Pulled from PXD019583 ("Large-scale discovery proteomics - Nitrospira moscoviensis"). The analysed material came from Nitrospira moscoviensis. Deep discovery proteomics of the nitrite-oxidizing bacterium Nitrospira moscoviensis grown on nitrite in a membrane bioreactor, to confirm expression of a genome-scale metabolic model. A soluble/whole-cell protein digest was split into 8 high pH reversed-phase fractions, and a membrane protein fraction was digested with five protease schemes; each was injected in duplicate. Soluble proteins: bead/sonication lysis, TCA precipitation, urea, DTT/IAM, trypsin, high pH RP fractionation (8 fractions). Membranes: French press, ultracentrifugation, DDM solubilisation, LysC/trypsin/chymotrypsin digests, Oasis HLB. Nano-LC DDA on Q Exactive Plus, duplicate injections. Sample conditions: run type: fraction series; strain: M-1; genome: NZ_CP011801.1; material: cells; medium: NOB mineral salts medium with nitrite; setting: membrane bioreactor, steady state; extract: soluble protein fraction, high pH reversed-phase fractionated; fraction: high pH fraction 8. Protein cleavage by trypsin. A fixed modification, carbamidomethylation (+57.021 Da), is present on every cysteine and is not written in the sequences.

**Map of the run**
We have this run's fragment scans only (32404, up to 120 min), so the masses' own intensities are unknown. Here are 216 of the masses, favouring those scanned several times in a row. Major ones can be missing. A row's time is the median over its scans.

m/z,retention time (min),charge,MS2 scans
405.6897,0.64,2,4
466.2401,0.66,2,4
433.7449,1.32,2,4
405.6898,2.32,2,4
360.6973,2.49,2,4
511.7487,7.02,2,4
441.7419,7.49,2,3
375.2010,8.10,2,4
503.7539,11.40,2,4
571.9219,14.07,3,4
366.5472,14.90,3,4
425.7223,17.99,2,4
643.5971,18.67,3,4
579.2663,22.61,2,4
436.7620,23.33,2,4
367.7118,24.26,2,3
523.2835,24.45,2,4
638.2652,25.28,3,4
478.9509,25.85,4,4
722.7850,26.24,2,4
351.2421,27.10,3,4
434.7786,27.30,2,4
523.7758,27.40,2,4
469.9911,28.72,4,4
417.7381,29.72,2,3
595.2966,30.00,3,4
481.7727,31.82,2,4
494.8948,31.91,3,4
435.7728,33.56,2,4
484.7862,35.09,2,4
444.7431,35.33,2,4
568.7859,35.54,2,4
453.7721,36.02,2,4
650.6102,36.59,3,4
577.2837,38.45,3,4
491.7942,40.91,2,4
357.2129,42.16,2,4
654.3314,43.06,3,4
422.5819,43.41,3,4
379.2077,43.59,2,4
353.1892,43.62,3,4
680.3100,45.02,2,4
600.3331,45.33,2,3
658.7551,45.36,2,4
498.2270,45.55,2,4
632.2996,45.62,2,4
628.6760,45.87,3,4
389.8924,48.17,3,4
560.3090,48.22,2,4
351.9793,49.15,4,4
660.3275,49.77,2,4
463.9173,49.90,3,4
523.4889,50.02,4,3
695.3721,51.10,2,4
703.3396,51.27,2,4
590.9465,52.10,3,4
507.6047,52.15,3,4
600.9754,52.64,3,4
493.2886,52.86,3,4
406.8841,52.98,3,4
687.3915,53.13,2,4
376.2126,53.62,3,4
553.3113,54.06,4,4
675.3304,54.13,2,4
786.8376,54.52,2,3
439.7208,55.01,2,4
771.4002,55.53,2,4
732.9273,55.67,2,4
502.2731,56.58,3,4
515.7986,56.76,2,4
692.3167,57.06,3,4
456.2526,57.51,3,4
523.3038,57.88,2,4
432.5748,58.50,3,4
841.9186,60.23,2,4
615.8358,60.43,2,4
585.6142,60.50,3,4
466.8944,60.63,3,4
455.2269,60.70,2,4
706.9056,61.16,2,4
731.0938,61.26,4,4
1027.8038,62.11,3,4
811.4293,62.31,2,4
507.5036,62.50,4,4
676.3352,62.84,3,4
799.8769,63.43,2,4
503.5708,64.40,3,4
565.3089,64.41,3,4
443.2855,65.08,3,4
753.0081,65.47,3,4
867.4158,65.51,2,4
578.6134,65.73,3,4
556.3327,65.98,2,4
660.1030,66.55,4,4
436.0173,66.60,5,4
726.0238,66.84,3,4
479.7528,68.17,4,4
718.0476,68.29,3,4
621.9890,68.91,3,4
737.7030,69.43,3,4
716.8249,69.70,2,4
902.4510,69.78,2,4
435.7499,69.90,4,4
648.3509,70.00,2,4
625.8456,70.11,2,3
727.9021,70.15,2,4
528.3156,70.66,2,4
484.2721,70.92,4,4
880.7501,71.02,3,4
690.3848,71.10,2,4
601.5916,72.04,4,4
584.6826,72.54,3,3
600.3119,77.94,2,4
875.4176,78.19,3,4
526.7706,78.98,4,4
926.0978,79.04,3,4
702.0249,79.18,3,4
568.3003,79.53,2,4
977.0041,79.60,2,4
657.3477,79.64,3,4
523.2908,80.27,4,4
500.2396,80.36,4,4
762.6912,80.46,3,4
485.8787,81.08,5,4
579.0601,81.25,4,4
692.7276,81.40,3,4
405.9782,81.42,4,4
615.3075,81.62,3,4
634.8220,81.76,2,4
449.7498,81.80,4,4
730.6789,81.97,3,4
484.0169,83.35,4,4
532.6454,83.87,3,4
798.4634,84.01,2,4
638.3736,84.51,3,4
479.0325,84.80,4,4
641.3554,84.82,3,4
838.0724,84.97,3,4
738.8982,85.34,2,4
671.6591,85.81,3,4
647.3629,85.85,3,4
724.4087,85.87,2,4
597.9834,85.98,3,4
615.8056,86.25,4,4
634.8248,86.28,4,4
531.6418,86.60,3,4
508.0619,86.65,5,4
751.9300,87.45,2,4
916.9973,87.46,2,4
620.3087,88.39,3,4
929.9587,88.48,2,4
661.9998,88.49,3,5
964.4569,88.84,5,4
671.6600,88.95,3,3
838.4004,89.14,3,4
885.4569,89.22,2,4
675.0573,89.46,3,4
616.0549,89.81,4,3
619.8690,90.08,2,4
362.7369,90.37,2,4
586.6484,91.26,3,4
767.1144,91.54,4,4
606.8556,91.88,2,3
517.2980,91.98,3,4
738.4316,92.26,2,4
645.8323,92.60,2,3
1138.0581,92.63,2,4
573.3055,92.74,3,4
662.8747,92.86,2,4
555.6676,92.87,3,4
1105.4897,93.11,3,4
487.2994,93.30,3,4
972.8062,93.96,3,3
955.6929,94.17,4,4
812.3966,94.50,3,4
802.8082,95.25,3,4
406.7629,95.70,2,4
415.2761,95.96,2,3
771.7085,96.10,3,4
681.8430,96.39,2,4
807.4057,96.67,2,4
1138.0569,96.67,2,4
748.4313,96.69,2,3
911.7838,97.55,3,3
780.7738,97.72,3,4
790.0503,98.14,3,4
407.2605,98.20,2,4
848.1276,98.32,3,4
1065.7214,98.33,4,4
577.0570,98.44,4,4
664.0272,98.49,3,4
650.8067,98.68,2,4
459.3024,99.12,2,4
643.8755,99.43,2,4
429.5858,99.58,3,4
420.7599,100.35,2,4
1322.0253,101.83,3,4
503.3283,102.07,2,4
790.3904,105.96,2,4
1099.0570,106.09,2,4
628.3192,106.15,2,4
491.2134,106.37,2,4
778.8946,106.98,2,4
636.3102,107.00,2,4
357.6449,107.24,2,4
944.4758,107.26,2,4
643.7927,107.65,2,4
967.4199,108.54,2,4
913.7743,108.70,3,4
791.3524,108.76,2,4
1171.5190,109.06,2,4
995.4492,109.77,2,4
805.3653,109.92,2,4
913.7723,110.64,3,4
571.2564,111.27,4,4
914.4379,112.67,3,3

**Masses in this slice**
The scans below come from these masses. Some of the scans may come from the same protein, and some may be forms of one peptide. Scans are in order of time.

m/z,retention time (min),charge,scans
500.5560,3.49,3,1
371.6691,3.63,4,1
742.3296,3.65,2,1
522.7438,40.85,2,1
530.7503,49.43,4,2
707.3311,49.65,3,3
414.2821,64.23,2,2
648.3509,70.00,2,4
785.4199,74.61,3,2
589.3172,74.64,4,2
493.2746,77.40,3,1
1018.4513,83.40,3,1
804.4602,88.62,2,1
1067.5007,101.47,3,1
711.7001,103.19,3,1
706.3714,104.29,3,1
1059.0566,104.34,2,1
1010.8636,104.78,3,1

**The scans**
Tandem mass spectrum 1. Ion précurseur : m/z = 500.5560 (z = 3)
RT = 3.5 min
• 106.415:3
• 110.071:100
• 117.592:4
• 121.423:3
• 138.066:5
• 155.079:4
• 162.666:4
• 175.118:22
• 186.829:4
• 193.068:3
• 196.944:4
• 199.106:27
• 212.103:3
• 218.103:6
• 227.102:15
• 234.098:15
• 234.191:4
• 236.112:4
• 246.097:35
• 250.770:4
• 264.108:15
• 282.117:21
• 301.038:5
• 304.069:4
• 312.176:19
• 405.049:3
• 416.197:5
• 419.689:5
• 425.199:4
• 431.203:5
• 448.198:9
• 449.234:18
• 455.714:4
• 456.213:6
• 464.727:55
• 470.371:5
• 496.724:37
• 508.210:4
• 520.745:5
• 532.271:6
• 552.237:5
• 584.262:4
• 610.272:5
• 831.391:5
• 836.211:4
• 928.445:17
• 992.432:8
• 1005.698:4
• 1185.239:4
Proposed peptides:
  GSHPEPGGGQM[+15.9949]HHR (confidence 0.99)
Peak assignments:
mz,ion
110.071,imm. H
464.727,y9-CH4SO 2+
496.724,y9 2+
199.106,internal PE-CO
175.118,y1
282.117,b3
312.176,y2
449.234,y3
928.445,y9-CH4SO
264.108,b3-H2O
227.102,internal PE
448.198,y8 2+
992.432,y9
532.271,y4-CH4SO
416.197,y8-CH4SO 2+
419.689,y7 2+
552.237,y10-H2O 2+
831.391,y8-CH4SO
508.210,b5
155.079,internal PG
212.103,internal PGG

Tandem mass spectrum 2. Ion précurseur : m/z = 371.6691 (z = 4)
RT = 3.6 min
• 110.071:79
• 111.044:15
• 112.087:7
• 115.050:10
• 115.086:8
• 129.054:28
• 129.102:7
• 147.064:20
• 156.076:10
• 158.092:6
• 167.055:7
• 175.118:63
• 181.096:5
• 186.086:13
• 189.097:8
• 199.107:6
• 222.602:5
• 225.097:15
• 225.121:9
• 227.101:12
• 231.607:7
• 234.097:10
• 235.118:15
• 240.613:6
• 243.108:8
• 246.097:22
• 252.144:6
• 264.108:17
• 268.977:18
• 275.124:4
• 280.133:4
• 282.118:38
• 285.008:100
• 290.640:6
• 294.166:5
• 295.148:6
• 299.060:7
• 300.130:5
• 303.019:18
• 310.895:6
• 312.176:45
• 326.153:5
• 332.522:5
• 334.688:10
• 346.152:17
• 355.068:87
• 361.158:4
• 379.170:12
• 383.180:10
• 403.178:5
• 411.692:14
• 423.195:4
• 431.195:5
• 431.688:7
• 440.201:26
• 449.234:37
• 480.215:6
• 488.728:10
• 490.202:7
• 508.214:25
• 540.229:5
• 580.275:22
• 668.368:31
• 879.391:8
Compared with scan 1, this peptide measures about 16.00 Da lighter. Shared peaks include that scan's b3, b5, y1, y2 and y3. Shifted by that mass, divided by the ion's charge: scan 1's y7 2+ to 411.692, y8 2+ to 440.201, y9 2+ to 488.728.
Proposed peptides:
  GSHPEPGGGQMHHR (confidence 0.99)
Peak assignments:
mz,ion
110.071,imm. H
175.118,y1
312.176,y2
282.118,b3
449.234,y3
440.201,y8 2+
508.214,b5
580.275,y4
264.108,b3-H2O
225.097,internal SH
235.118,internal HP
411.692,y7 2+
186.086,internal GQ
227.101,internal PE
379.170,b4
383.180,y6 2+
115.050,internal GG
488.728,y9 2+
225.121,y3 2+
879.391,y8
243.108,internal GGQ
490.202,b5-H2O
112.087,imm. R-NH3
431.688,y8-NH3 2+
199.107,internal PE-CO
480.215,y9-NH3 2+
158.092,y1-NH3
295.148,y2-NH3
290.640,y4 2+
326.153,y9 3+
403.178,y7-NH3 2+
294.166,y2-H2O
300.130,internal GGGQ
275.124,internal HH
361.158,b4-H2O

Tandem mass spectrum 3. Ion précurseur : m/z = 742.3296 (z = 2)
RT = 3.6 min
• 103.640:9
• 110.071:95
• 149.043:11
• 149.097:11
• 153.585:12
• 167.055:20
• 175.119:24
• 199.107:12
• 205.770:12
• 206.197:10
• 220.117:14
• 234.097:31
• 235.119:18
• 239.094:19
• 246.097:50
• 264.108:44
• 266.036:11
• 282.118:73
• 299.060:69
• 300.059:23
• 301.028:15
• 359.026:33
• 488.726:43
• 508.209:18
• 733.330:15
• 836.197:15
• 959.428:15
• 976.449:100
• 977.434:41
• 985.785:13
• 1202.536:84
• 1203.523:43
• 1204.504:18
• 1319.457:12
The same neutral mass as scan 2, at another charge and at about the same time. The peaks in common include scan 2's b3, b5, y1 and y9 2+.
Proposed peptides:
  GSHPEPGGGQMHHR (confidence 0.60)
Peak assignments:
mz,ion
976.449,y9
110.071,imm. H
1202.536,y11
282.118,b3
264.108,b3-H2O
488.726,y9 2+
175.119,y1
508.209,b5
235.119,internal HP
733.330,precursor-H2O 2+
959.428,y9-NH3

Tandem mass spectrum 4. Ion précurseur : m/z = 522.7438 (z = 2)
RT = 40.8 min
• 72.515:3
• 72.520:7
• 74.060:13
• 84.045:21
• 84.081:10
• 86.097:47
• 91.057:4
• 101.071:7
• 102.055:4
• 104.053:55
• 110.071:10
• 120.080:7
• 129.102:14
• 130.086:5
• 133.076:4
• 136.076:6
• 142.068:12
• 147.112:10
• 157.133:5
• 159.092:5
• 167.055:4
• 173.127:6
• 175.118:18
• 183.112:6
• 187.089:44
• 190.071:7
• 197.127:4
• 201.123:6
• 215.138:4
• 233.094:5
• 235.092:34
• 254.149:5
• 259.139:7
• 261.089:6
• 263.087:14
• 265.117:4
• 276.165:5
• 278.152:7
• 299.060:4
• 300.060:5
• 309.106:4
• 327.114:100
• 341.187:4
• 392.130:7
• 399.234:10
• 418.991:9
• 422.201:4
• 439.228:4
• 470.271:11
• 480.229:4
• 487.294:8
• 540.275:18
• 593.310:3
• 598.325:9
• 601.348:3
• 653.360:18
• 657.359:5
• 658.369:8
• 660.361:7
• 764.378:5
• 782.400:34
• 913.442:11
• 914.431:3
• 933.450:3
Proposed peptides:
  MMEITYTR (confidence 0.99)
Peak assignments:
mz,ion
104.053,imm. M
86.097,imm. L/I
235.092,a2
782.400,y6
84.045,imm. E-H2O
653.360,y5
175.118,y1
540.275,y4
263.087,b2
74.060,imm. T
913.442,y7
392.130,b3
259.139,y2-NH3
136.076,imm. Y
276.165,y2
102.055,imm. E
439.228,y3
422.201,y3-NH3

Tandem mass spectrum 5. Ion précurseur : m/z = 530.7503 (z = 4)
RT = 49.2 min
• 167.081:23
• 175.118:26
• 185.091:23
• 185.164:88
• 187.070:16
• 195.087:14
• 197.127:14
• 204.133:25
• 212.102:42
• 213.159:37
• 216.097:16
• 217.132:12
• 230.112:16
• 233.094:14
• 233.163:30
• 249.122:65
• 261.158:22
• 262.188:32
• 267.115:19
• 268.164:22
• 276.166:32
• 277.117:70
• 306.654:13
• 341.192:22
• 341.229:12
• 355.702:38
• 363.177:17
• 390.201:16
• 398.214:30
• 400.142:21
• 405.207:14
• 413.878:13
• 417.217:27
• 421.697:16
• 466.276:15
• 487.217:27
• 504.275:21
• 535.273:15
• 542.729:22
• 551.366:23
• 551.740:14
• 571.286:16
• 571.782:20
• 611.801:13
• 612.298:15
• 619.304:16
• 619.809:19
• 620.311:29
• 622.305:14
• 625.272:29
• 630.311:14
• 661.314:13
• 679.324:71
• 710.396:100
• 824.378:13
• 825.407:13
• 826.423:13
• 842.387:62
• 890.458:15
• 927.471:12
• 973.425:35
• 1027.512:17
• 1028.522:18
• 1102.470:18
Proposed peptides:
  LVDSNTQIFEMYGSHGHGK (confidence 0.99)
Peak assignments:
mz,ion
185.164,a2
679.324,y7
842.387,y8
213.159,b2
973.425,y9
398.214,y4
625.272,y11 2+
487.217,y9 2+
204.133,y2
542.729,y10-H2O 2+
341.192,y3
1102.470,y10
390.201,internal IFE
421.697,y8 2+
612.298,b6-H2O
535.273,y5
551.740,y10 2+
622.305,y6
630.311,b6
661.314,y7-H2O
824.378,y8-H2O

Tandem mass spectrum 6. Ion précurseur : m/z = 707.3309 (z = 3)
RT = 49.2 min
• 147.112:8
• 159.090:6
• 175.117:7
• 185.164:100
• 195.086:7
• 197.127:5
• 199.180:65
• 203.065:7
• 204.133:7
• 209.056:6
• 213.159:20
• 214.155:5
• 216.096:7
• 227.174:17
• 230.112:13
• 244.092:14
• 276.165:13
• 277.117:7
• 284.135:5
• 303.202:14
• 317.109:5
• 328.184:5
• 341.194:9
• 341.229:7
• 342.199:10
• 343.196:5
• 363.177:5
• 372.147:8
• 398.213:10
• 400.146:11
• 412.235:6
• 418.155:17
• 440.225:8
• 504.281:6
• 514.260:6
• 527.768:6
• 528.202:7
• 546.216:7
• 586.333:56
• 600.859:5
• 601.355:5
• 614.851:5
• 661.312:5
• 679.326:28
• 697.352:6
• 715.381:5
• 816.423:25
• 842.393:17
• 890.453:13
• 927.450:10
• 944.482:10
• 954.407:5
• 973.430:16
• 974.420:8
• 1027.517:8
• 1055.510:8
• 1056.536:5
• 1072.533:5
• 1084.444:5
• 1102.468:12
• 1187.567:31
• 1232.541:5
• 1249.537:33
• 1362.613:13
The same neutral mass as scan 5, at another charge and at about the same time. Recurring here: scan 5's b2, y2, y3, y4, y7, y8, y9 and y10.
Proposed peptides:
  LVDSNTQIFEMYGSHGHGK (confidence 0.99)
Peak assignments:
mz,ion
185.164,a2
1249.537,y11
679.326,y7
213.159,b2
842.393,y8
418.155,internal DSNT
973.430,y9
1362.613,y12
1102.468,y10
398.213,y4
341.194,y3
147.112,y1
204.133,y2
317.109,internal DSN
954.407,y17 2+
328.184,b3
343.196,internal TQI
1084.444,y10-H2O
661.312,y7-H2O
Likely interfering peptide: IIDQQTEPWGVK [z=2] - b2 227.174, y3 303.202, b3 342.199, y5 586.333, y7 816.423, y8 944.482, y9 1072.533, y10 1187.567

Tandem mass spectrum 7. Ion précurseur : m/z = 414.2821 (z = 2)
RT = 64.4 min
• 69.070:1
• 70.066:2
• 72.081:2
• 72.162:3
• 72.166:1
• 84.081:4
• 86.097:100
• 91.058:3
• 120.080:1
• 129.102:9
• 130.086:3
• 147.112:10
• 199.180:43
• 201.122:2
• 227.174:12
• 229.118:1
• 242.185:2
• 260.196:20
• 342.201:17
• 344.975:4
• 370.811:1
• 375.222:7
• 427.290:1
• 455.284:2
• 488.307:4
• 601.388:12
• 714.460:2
Proposed peptides:
  LILLDLK (confidence 0.90)
  LIIIDIK (confidence 0.10)
The sequence fits with Ile and with Leu.
Peak assignments for the first candidate:
mz,ion
86.097,imm. L/I
199.180,a2
260.196,y2
342.201,internal LLD
601.388,y5
227.174,b2
147.112,y1
129.102,y1-H2O
375.222,y3
488.307,y4
84.081,imm. K-NH3
130.086,y1-NH3
201.122,internal LD-CO
455.284,internal ILLD
242.185,y2-H2O
229.118,internal LD

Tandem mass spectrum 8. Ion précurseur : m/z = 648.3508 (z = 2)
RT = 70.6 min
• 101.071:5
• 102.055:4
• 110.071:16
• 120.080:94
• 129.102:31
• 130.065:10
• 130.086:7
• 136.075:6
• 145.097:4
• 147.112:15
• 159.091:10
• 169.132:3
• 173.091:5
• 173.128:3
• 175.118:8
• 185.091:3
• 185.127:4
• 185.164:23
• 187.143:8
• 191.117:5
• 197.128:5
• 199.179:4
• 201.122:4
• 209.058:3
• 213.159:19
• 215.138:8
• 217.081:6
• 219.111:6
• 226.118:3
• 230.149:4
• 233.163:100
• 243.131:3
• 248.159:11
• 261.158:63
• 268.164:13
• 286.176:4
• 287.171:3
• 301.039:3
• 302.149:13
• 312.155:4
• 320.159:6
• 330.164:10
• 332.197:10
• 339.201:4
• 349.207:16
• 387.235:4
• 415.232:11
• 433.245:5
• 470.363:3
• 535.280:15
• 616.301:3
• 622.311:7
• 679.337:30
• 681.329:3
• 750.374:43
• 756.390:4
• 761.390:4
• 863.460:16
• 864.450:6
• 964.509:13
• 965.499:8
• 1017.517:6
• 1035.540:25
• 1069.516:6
Proposed peptides:
  LFATLAGSWTTK (confidence 0.99)
Peak assignments:
mz,ion
233.163,a2
120.080,imm. F
261.158,b2
750.374,y7
129.102,y1-H2O
679.337,y6
1035.540,y10
349.207,y3
863.460,y8
147.112,y1
535.280,y4
302.149,internal FAT-H2O
964.509,y9
268.164,internal ATL-H2O
248.159,y2
415.232,b4-H2O
332.197,b3
159.091,imm. W
187.143,internal TL-CO
215.138,internal TL
622.311,y5
130.086,y1-NH3
219.111,internal FA
320.159,internal FAT
197.128,internal TL-H2O
191.117,internal FA-CO
433.245,b4
173.091,internal AT
230.149,y2-H2O
185.127,internal LA
286.176,internal ATL
145.097,internal AT-CO

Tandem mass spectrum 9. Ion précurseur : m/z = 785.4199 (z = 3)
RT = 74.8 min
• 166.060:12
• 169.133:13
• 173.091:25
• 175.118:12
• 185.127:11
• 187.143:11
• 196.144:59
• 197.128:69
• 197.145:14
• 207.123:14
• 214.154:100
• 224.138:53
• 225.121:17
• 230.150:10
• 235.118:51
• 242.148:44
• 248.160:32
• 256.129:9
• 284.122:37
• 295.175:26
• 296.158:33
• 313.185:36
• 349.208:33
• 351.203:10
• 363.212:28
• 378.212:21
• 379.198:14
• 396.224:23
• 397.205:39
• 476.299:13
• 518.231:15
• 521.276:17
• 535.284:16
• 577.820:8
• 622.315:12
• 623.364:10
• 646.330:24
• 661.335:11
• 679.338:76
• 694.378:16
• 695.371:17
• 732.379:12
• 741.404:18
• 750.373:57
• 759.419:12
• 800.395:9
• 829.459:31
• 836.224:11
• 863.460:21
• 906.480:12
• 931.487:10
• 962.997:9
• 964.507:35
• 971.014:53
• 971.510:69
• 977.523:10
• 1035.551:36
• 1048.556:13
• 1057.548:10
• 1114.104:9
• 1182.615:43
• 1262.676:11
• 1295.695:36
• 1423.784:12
Relative to scan 8, the neutral mass is about 1058.55 Da heavier. Recurring here: that scan's y3, y4, y5, y6, y7, y8, y9 and y10.
Proposed peptides:
  QLATPGEPHKLFATLAGSWTTK (confidence 0.99)
Peak assignments:
mz,ion
214.154,a2
679.338,y6
971.510,y18 2+ isotope
750.373,y7
224.138,b2-H2O
971.014,y18 2+
235.118,internal PH
242.148,b2
1182.615,y11
397.205,b4-NH3
284.122,internal PGE
313.185,b3
1295.695,y12
1035.551,y10
964.507,y9
349.208,y3
296.158,b3-NH3
248.160,y2
829.459,y15 2+
363.212,internal PHK
295.175,b3-H2O
173.091,internal AT
646.330,internal PGEPHK
396.224,b4-H2O
863.460,y8
521.276,b10-H2O 2+
225.121,b2-NH3
535.284,y4
518.231,internal PGEPH
207.123,internal PH-CO
476.299,internal PHKL
1048.556,y20-NH3 2+
1423.784,y13
622.315,y5
661.335,y6-H2O
185.127,internal LA
623.364,internal PHKLF
230.150,y2-H2O
256.129,internal TPG
577.820,b11-H2O 2+

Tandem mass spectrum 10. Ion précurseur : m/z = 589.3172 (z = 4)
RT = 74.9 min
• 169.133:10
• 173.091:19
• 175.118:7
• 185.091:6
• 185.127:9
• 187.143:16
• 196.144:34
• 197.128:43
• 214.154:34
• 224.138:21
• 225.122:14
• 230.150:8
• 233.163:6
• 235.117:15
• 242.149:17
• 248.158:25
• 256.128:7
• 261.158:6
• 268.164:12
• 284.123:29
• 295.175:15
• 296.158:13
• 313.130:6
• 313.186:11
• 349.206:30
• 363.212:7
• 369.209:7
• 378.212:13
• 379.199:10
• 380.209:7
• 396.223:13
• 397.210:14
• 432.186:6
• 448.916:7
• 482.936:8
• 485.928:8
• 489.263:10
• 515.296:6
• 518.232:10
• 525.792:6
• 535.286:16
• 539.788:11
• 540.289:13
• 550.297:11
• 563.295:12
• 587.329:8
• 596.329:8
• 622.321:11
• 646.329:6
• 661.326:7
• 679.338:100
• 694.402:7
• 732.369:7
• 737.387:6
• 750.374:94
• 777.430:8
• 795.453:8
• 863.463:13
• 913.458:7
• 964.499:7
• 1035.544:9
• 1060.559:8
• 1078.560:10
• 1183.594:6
The same neutral mass as scan 9, at another charge and at about the same time. Recurring here: that scan's y3, y4, y5, y6, y7, y8, y9 and y10.
Proposed peptides:
  QLATPGEPHKLFATLAGSWTTK (confidence 0.99)
Peak assignments:
mz,ion
679.338,y6
750.374,y7
214.154,a2
349.206,y3
284.123,internal PGE
248.158,y2
224.138,b2-H2O
173.091,internal AT
242.149,b2
535.286,y4
295.175,b3-H2O
235.117,internal PH
225.122,b2-NH3
397.210,b4-NH3
396.223,b4-H2O
863.463,y8
296.158,b3-NH3
550.297,b6-H2O
622.321,y5
313.186,b3
518.232,internal PGEPH
185.127,internal LA
1035.544,y10
230.150,y2-H2O
256.128,internal TPG
964.499,y9
661.326,y6-H2O
913.458,b9-H2O
694.402,internal PHKLFA
363.212,internal PHK
732.369,y7-H2O
261.158,internal LF
233.163,internal LF-CO
646.329,internal PGEPHK
432.186,internal GSWT
737.387,b14-H2O 2+

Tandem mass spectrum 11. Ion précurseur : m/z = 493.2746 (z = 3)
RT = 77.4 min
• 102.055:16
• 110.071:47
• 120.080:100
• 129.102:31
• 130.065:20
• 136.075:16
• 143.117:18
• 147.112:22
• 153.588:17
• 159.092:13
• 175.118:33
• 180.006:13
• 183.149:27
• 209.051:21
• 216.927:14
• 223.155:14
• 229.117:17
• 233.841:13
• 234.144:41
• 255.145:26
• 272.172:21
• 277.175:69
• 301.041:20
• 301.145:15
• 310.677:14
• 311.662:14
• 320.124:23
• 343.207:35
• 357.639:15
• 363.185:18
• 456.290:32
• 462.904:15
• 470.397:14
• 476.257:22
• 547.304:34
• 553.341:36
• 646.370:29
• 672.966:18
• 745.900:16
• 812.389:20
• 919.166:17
Proposed peptides:
  FEIHLDGIPLAPR (confidence 0.99)
Peak assignments:
mz,ion
120.080,imm. F
277.175,y5 2+
110.071,imm. H
553.341,y5
343.207,y3
175.118,y1
456.290,y4
255.145,y2-NH3
272.172,y2
812.389,b7
229.117,internal LD
102.055,imm. E

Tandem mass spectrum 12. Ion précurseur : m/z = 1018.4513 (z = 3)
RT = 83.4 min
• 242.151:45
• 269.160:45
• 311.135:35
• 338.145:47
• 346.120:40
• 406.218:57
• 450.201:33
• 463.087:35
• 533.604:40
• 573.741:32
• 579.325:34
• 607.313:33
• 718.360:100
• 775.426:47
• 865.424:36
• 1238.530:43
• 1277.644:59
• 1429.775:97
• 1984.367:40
Proposed peptides: unassigned

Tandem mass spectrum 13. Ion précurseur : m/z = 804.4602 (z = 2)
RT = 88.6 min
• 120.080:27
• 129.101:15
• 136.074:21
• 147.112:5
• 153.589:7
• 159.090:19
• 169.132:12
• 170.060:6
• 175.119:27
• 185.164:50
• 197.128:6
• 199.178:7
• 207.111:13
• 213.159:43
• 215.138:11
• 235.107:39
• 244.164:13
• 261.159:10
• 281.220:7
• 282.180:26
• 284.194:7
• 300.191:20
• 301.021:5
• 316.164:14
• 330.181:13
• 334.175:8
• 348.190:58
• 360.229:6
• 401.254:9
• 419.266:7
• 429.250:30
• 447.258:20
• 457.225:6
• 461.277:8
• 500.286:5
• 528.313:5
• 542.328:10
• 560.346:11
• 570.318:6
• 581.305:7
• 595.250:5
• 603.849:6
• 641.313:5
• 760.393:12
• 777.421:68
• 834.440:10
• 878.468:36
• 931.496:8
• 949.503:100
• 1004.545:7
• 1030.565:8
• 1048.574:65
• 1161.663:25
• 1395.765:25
Proposed peptides:
  LVSFLVATPVGTFTR (confidence 0.99)
Peak assignments:
mz,ion
949.503,y9
777.421,y7
1048.574,y10
348.190,internal SFL
185.164,a2
213.159,b2
235.107,internal SF
878.468,y8
429.250,b4-H2O
175.119,y1
120.080,imm. F
282.180,b3-H2O
1395.765,y13
1161.663,y11
447.258,b4
300.191,b3
316.164,internal VSF-H2O
207.111,internal SF-CO
330.181,internal SFL-H2O
760.393,y7-NH3
169.132,internal PV-CO
560.346,b5
542.328,b5-H2O
261.159,internal FL
1030.565,y10-H2O
334.175,internal VSF
931.496,y9-H2O
419.266,a4
581.305,y5
284.194,internal LVA
197.128,internal PV
360.229,internal FLV

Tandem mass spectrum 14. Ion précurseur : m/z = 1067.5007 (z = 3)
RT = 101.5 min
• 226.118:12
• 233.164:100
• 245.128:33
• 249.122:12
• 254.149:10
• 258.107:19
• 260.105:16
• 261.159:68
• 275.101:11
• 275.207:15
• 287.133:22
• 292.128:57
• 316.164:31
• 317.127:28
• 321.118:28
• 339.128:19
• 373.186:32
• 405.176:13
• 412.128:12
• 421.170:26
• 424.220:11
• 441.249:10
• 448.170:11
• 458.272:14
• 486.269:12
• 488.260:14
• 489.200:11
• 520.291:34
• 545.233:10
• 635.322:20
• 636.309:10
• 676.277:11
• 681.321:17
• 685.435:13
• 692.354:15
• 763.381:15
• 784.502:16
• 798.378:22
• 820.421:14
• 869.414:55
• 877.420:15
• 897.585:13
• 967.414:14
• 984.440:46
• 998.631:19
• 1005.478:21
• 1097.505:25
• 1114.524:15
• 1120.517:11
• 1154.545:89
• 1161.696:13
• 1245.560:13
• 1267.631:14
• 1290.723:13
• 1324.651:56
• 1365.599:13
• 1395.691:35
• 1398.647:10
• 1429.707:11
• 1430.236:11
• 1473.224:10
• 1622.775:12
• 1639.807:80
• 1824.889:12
Proposed peptides:
  FLYQEFTGQMMGQPFAGIGIDAYDNMKK (confidence 0.99)
Peak assignments:
mz,ion
233.164,a2
1154.545,y10
1639.807,y15
261.159,b2
292.128,internal YQ
1324.651,y12
869.414,y7
984.440,y8
1395.691,y13
520.291,y4
245.128,internal PF
373.186,internal QPF
316.164,internal PFA
317.127,internal GQM
421.170,internal YQE
798.378,y6
287.133,internal TGQ
635.322,y5
258.107,internal QE
681.321,b5
260.105,internal QM
275.207,y2
1114.524,b9
1267.631,y11
967.414,y8-NH3
405.176,internal QEF
1245.560,b10
486.269,internal PFAGI
249.122,internal FT
1622.775,y15-NH3
1824.889,y17
226.118,internal QP
424.220,b3
448.170,internal GQMM

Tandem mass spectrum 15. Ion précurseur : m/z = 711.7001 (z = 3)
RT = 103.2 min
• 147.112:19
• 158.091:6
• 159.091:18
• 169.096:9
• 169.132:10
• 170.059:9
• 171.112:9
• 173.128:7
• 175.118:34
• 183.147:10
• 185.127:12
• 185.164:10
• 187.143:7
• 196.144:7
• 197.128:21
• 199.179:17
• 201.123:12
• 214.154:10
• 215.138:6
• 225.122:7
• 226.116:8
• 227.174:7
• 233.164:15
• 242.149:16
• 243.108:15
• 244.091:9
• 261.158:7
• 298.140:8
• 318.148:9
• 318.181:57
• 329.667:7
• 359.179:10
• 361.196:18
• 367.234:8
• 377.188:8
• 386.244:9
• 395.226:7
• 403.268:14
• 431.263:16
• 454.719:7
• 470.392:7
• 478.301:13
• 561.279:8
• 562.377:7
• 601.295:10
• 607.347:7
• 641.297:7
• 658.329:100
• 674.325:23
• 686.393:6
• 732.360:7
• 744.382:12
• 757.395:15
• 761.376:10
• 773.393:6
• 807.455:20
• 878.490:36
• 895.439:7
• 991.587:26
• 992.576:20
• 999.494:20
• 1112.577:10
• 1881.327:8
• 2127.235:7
Proposed peptides:
  QLGLYWM[+15.9949]LLNQVPAEWR (confidence 0.99)
Peak assignments:
mz,ion
658.329,y5
175.118,y1
999.494,y8
361.196,y2
159.091,imm. W
242.149,b2
757.395,y6
1112.577,y9
214.154,a2
298.140,internal PAE
561.279,y4
641.297,y5-NH3
395.226,b4-NH3
329.667,y5 2+
225.122,b2-NH3
158.091,y1-NH3
Likely interfering peptide: LGFLIATVEFALK [z=2] - y1 147.112, b2 171.112, b3 318.181, b4 431.263, y4 478.301, y5 607.347, y7 807.455, y8 878.490

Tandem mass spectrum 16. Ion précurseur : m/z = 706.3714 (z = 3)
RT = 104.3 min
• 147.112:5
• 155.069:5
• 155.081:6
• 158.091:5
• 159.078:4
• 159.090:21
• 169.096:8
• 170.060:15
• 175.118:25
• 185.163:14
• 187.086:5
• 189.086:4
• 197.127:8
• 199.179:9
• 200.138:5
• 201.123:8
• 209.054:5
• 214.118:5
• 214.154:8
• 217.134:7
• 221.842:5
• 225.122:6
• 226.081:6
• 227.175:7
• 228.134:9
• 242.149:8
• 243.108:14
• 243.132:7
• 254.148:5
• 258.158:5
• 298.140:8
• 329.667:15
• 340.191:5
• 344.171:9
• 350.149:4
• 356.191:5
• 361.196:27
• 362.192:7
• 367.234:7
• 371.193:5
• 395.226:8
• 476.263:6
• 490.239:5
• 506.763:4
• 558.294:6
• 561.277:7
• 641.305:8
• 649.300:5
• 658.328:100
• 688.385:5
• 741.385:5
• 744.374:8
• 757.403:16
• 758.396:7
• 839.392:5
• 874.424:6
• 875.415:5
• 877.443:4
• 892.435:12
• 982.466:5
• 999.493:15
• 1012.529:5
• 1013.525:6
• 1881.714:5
Compared with scan 15, this peptide measures about 15.99 Da lighter. The peaks in common include that scan's b2, y1, y2, y4, y5, y5 2+, y6 and y8.
Proposed peptides:
  QLGLYWMLLNQVPAEWR (confidence 0.99)
Peak assignments:
mz,ion
658.328,y5
361.196,y2
175.118,y1
159.090,imm. W
757.403,y6
329.667,y5 2+
999.493,y8
243.108,internal NQ
892.435,b7
199.179,internal LL-CO
228.134,internal LN
344.171,y2-NH3
197.127,internal VP
214.154,a2
242.149,b2
169.096,internal PA
744.374,b6-NH3
298.140,internal PAE
395.226,b4-NH3
641.305,y5-NH3
561.277,y4
227.175,internal LL
225.122,b2-NH3
874.424,b7-H2O
558.294,b5-NH3
200.138,internal LN-CO
158.091,y1-NH3
875.415,b7-NH3
490.239,y3
356.191,internal LNQ
982.466,y8-NH3
350.149,internal YW

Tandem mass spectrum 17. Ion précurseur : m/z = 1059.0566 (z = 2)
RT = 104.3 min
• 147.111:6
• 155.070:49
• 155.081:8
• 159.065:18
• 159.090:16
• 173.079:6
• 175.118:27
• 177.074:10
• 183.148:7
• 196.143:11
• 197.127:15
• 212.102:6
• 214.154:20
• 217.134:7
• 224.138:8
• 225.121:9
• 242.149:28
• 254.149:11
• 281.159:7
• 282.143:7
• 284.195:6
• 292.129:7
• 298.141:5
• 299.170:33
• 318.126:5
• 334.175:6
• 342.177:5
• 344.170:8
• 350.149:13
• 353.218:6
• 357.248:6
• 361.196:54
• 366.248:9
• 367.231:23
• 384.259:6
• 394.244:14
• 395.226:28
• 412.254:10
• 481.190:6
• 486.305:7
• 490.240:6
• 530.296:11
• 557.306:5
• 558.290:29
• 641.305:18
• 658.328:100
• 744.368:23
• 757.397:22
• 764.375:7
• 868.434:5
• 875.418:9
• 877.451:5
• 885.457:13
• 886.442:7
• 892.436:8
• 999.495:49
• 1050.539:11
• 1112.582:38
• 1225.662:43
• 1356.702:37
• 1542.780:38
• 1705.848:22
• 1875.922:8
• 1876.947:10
Same neutral mass as scan 16, at another charge and at about the same time. The peaks in common include scan 16's b2, b7, y1, y2, y3, y5, y6 and y8.
Proposed peptides:
  QLGLYWMLLNQVPAEWR (confidence 0.90)
Peak assignments:
mz,ion
658.328,y5
361.196,y2
999.495,y8
1225.662,y10
1112.582,y9
1542.780,y12
1356.702,y11
299.170,b3
558.290,b5-NH3
395.226,b4-NH3
242.149,b2
175.118,y1
744.368,b6-NH3
1705.848,y13
757.397,y6
214.154,a2
641.305,y5-NH3
159.090,imm. W
197.127,internal VP
394.244,b4-H2O
350.149,internal YW
885.457,y7
1050.539,precursor-NH3 2+
412.254,b4
225.121,b2-NH3
344.170,y2-NH3
224.138,b2-H2O
892.436,b7
281.159,b3-H2O
282.143,b3-NH3
384.259,a4
490.240,y3
284.195,internal LGL
334.175,internal GLY
481.190,internal YWM
342.177,internal NQV
868.434,y7-NH3
557.306,b5-H2O
298.141,internal PAE
318.126,internal WM

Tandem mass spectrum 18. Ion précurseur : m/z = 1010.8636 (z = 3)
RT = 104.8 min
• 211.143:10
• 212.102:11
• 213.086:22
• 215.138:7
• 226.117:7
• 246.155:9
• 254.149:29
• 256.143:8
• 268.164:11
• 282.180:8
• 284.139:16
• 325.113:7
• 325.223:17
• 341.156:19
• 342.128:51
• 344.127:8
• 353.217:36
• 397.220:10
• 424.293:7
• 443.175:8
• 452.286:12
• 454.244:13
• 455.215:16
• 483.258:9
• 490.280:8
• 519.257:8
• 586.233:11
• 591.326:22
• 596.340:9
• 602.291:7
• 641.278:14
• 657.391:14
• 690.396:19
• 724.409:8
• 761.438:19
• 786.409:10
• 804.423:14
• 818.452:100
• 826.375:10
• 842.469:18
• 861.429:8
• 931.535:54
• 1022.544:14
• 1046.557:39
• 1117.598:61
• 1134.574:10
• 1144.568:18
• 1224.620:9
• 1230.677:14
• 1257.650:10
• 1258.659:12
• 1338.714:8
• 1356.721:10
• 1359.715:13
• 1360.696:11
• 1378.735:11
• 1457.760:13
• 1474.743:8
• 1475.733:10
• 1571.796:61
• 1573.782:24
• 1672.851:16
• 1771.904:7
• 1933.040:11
Proposed peptides:
  GKDFATALGPWLVTPDEIADLGAVTMIAR with an M+2 precursor (confidence 0.99)
Peak assignments:
mz,ion
818.452,y8
1117.598,y11
1571.796,y15
931.535,y9
342.128,internal PDE
1046.557,y10
213.086,internal PD
591.326,y5
341.156,internal GPW
761.438,y7
690.396,y6
1144.568,b11
284.139,internal PW
1672.851,y16
1230.677,y12
804.423,b8
641.278,internal PDEIAD
454.244,internal LGPW
1457.760,b14
1359.715,y13
1258.659,b12 isotope
268.164,internal LGP
1134.574,b22 2+
1356.721,b13
1257.650,b12
397.220,internal PWL
786.409,y15 2+
246.155,y2
1338.714,b13-H2O
256.143,internal PW-CO
443.175,internal TPDE
519.257,b5
1474.743,y14
861.429,b9
490.280,y4
1771.904,y17
602.291,b6-H2O

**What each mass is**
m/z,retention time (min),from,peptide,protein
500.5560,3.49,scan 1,GSHPEPGGGQM[+15.9949]HHR,DUF1579 domain-containing protein (A0A0K2G7H0)
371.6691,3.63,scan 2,GSHPEPGGGQMHHR,DUF1579 domain-containing protein (A0A0K2G7H0)
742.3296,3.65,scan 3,GSHPEPGGGQMHHR (uncertain),"DUF1579 domain-containing protein (A0A0K2G7H0), if the peptide is right"
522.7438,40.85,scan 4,MMEITYTR,DUF1579 domain-containing protein (A0A0K2G7H0)
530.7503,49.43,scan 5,LVDSNTQIFEMYGSHGHGK,DUF1579 domain-containing protein (A0A0K2G7H0)
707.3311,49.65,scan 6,LVDSNTQIFEMYGSHGHGK,DUF1579 domain-containing protein (A0A0K2G7H0)
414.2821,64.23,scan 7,LILLDLK,Response regulator receiver protein (A0A0K2GDQ9)
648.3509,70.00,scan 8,LFATLAGSWTTK,DUF1579 domain-containing protein (A0A0K2G7H0)
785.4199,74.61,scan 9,QLATPGEPHKLFATLAGSWTTK,DUF1579 domain-containing protein (A0A0K2G7H0)
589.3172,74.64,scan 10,QLATPGEPHKLFATLAGSWTTK,DUF1579 domain-containing protein (A0A0K2G7H0)
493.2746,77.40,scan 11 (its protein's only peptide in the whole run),FEIHLDGIPLAPR,Putative ATP dependent transcriptional activator (A0A0K2G9D5) (rests on one peptide)
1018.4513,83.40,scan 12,unknown,-
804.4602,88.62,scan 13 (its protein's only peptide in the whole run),LVSFLVATPVGTFTR,Putative Fumarylacetoacetase (A0A0K2G6M8) (rests on one peptide)
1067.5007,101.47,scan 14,FLYQEFTGQMMGQPFAGIGIDAYDNMKK,DUF1579 domain-containing protein (A0A0K2G7H0)
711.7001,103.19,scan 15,QLGLYWM[+15.9949]LLNQVPAEWR,Response regulator receiver protein (A0A0K2GDQ9)
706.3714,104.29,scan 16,QLGLYWMLLNQVPAEWR,Response regulator receiver protein (A0A0K2GDQ9)
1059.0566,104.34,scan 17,QLGLYWMLLNQVPAEWR,Response regulator receiver protein (A0A0K2GDQ9)
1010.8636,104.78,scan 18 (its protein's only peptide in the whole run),GKDFATALGPWLVTPDEIADLGAVTMIAR with an M+2 precursor,Putative Fumarylacetoacetase (A0A0K2G6M8) (rests on one peptide)

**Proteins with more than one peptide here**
- Scans 1, 2, 4, 5, 6, 8, 9, 10 and 14: 6 peptides of DUF1579 domain-containing protein (NITMOv2_0449, A0A0K2G7H0). These scans cover residues 42-63, 91-118, 150-163, 168-186 and 194-201 of its 203 residues. Scan 3 may belong here too.
- Scans 7, 15, 16 and 17: 2 peptides of Response regulator receiver protein (NITMOv2_2679, A0A0K2GDQ9). These scans cover residues 63-69 and 132-148 of its 157 residues.
- Scans 13 and 18: 2 peptides of Putative Fumarylacetoacetase (NITMOv2_0062, A0A0K2G6M8). These scans cover residues 3-17 and 221-249 of its 332 residues.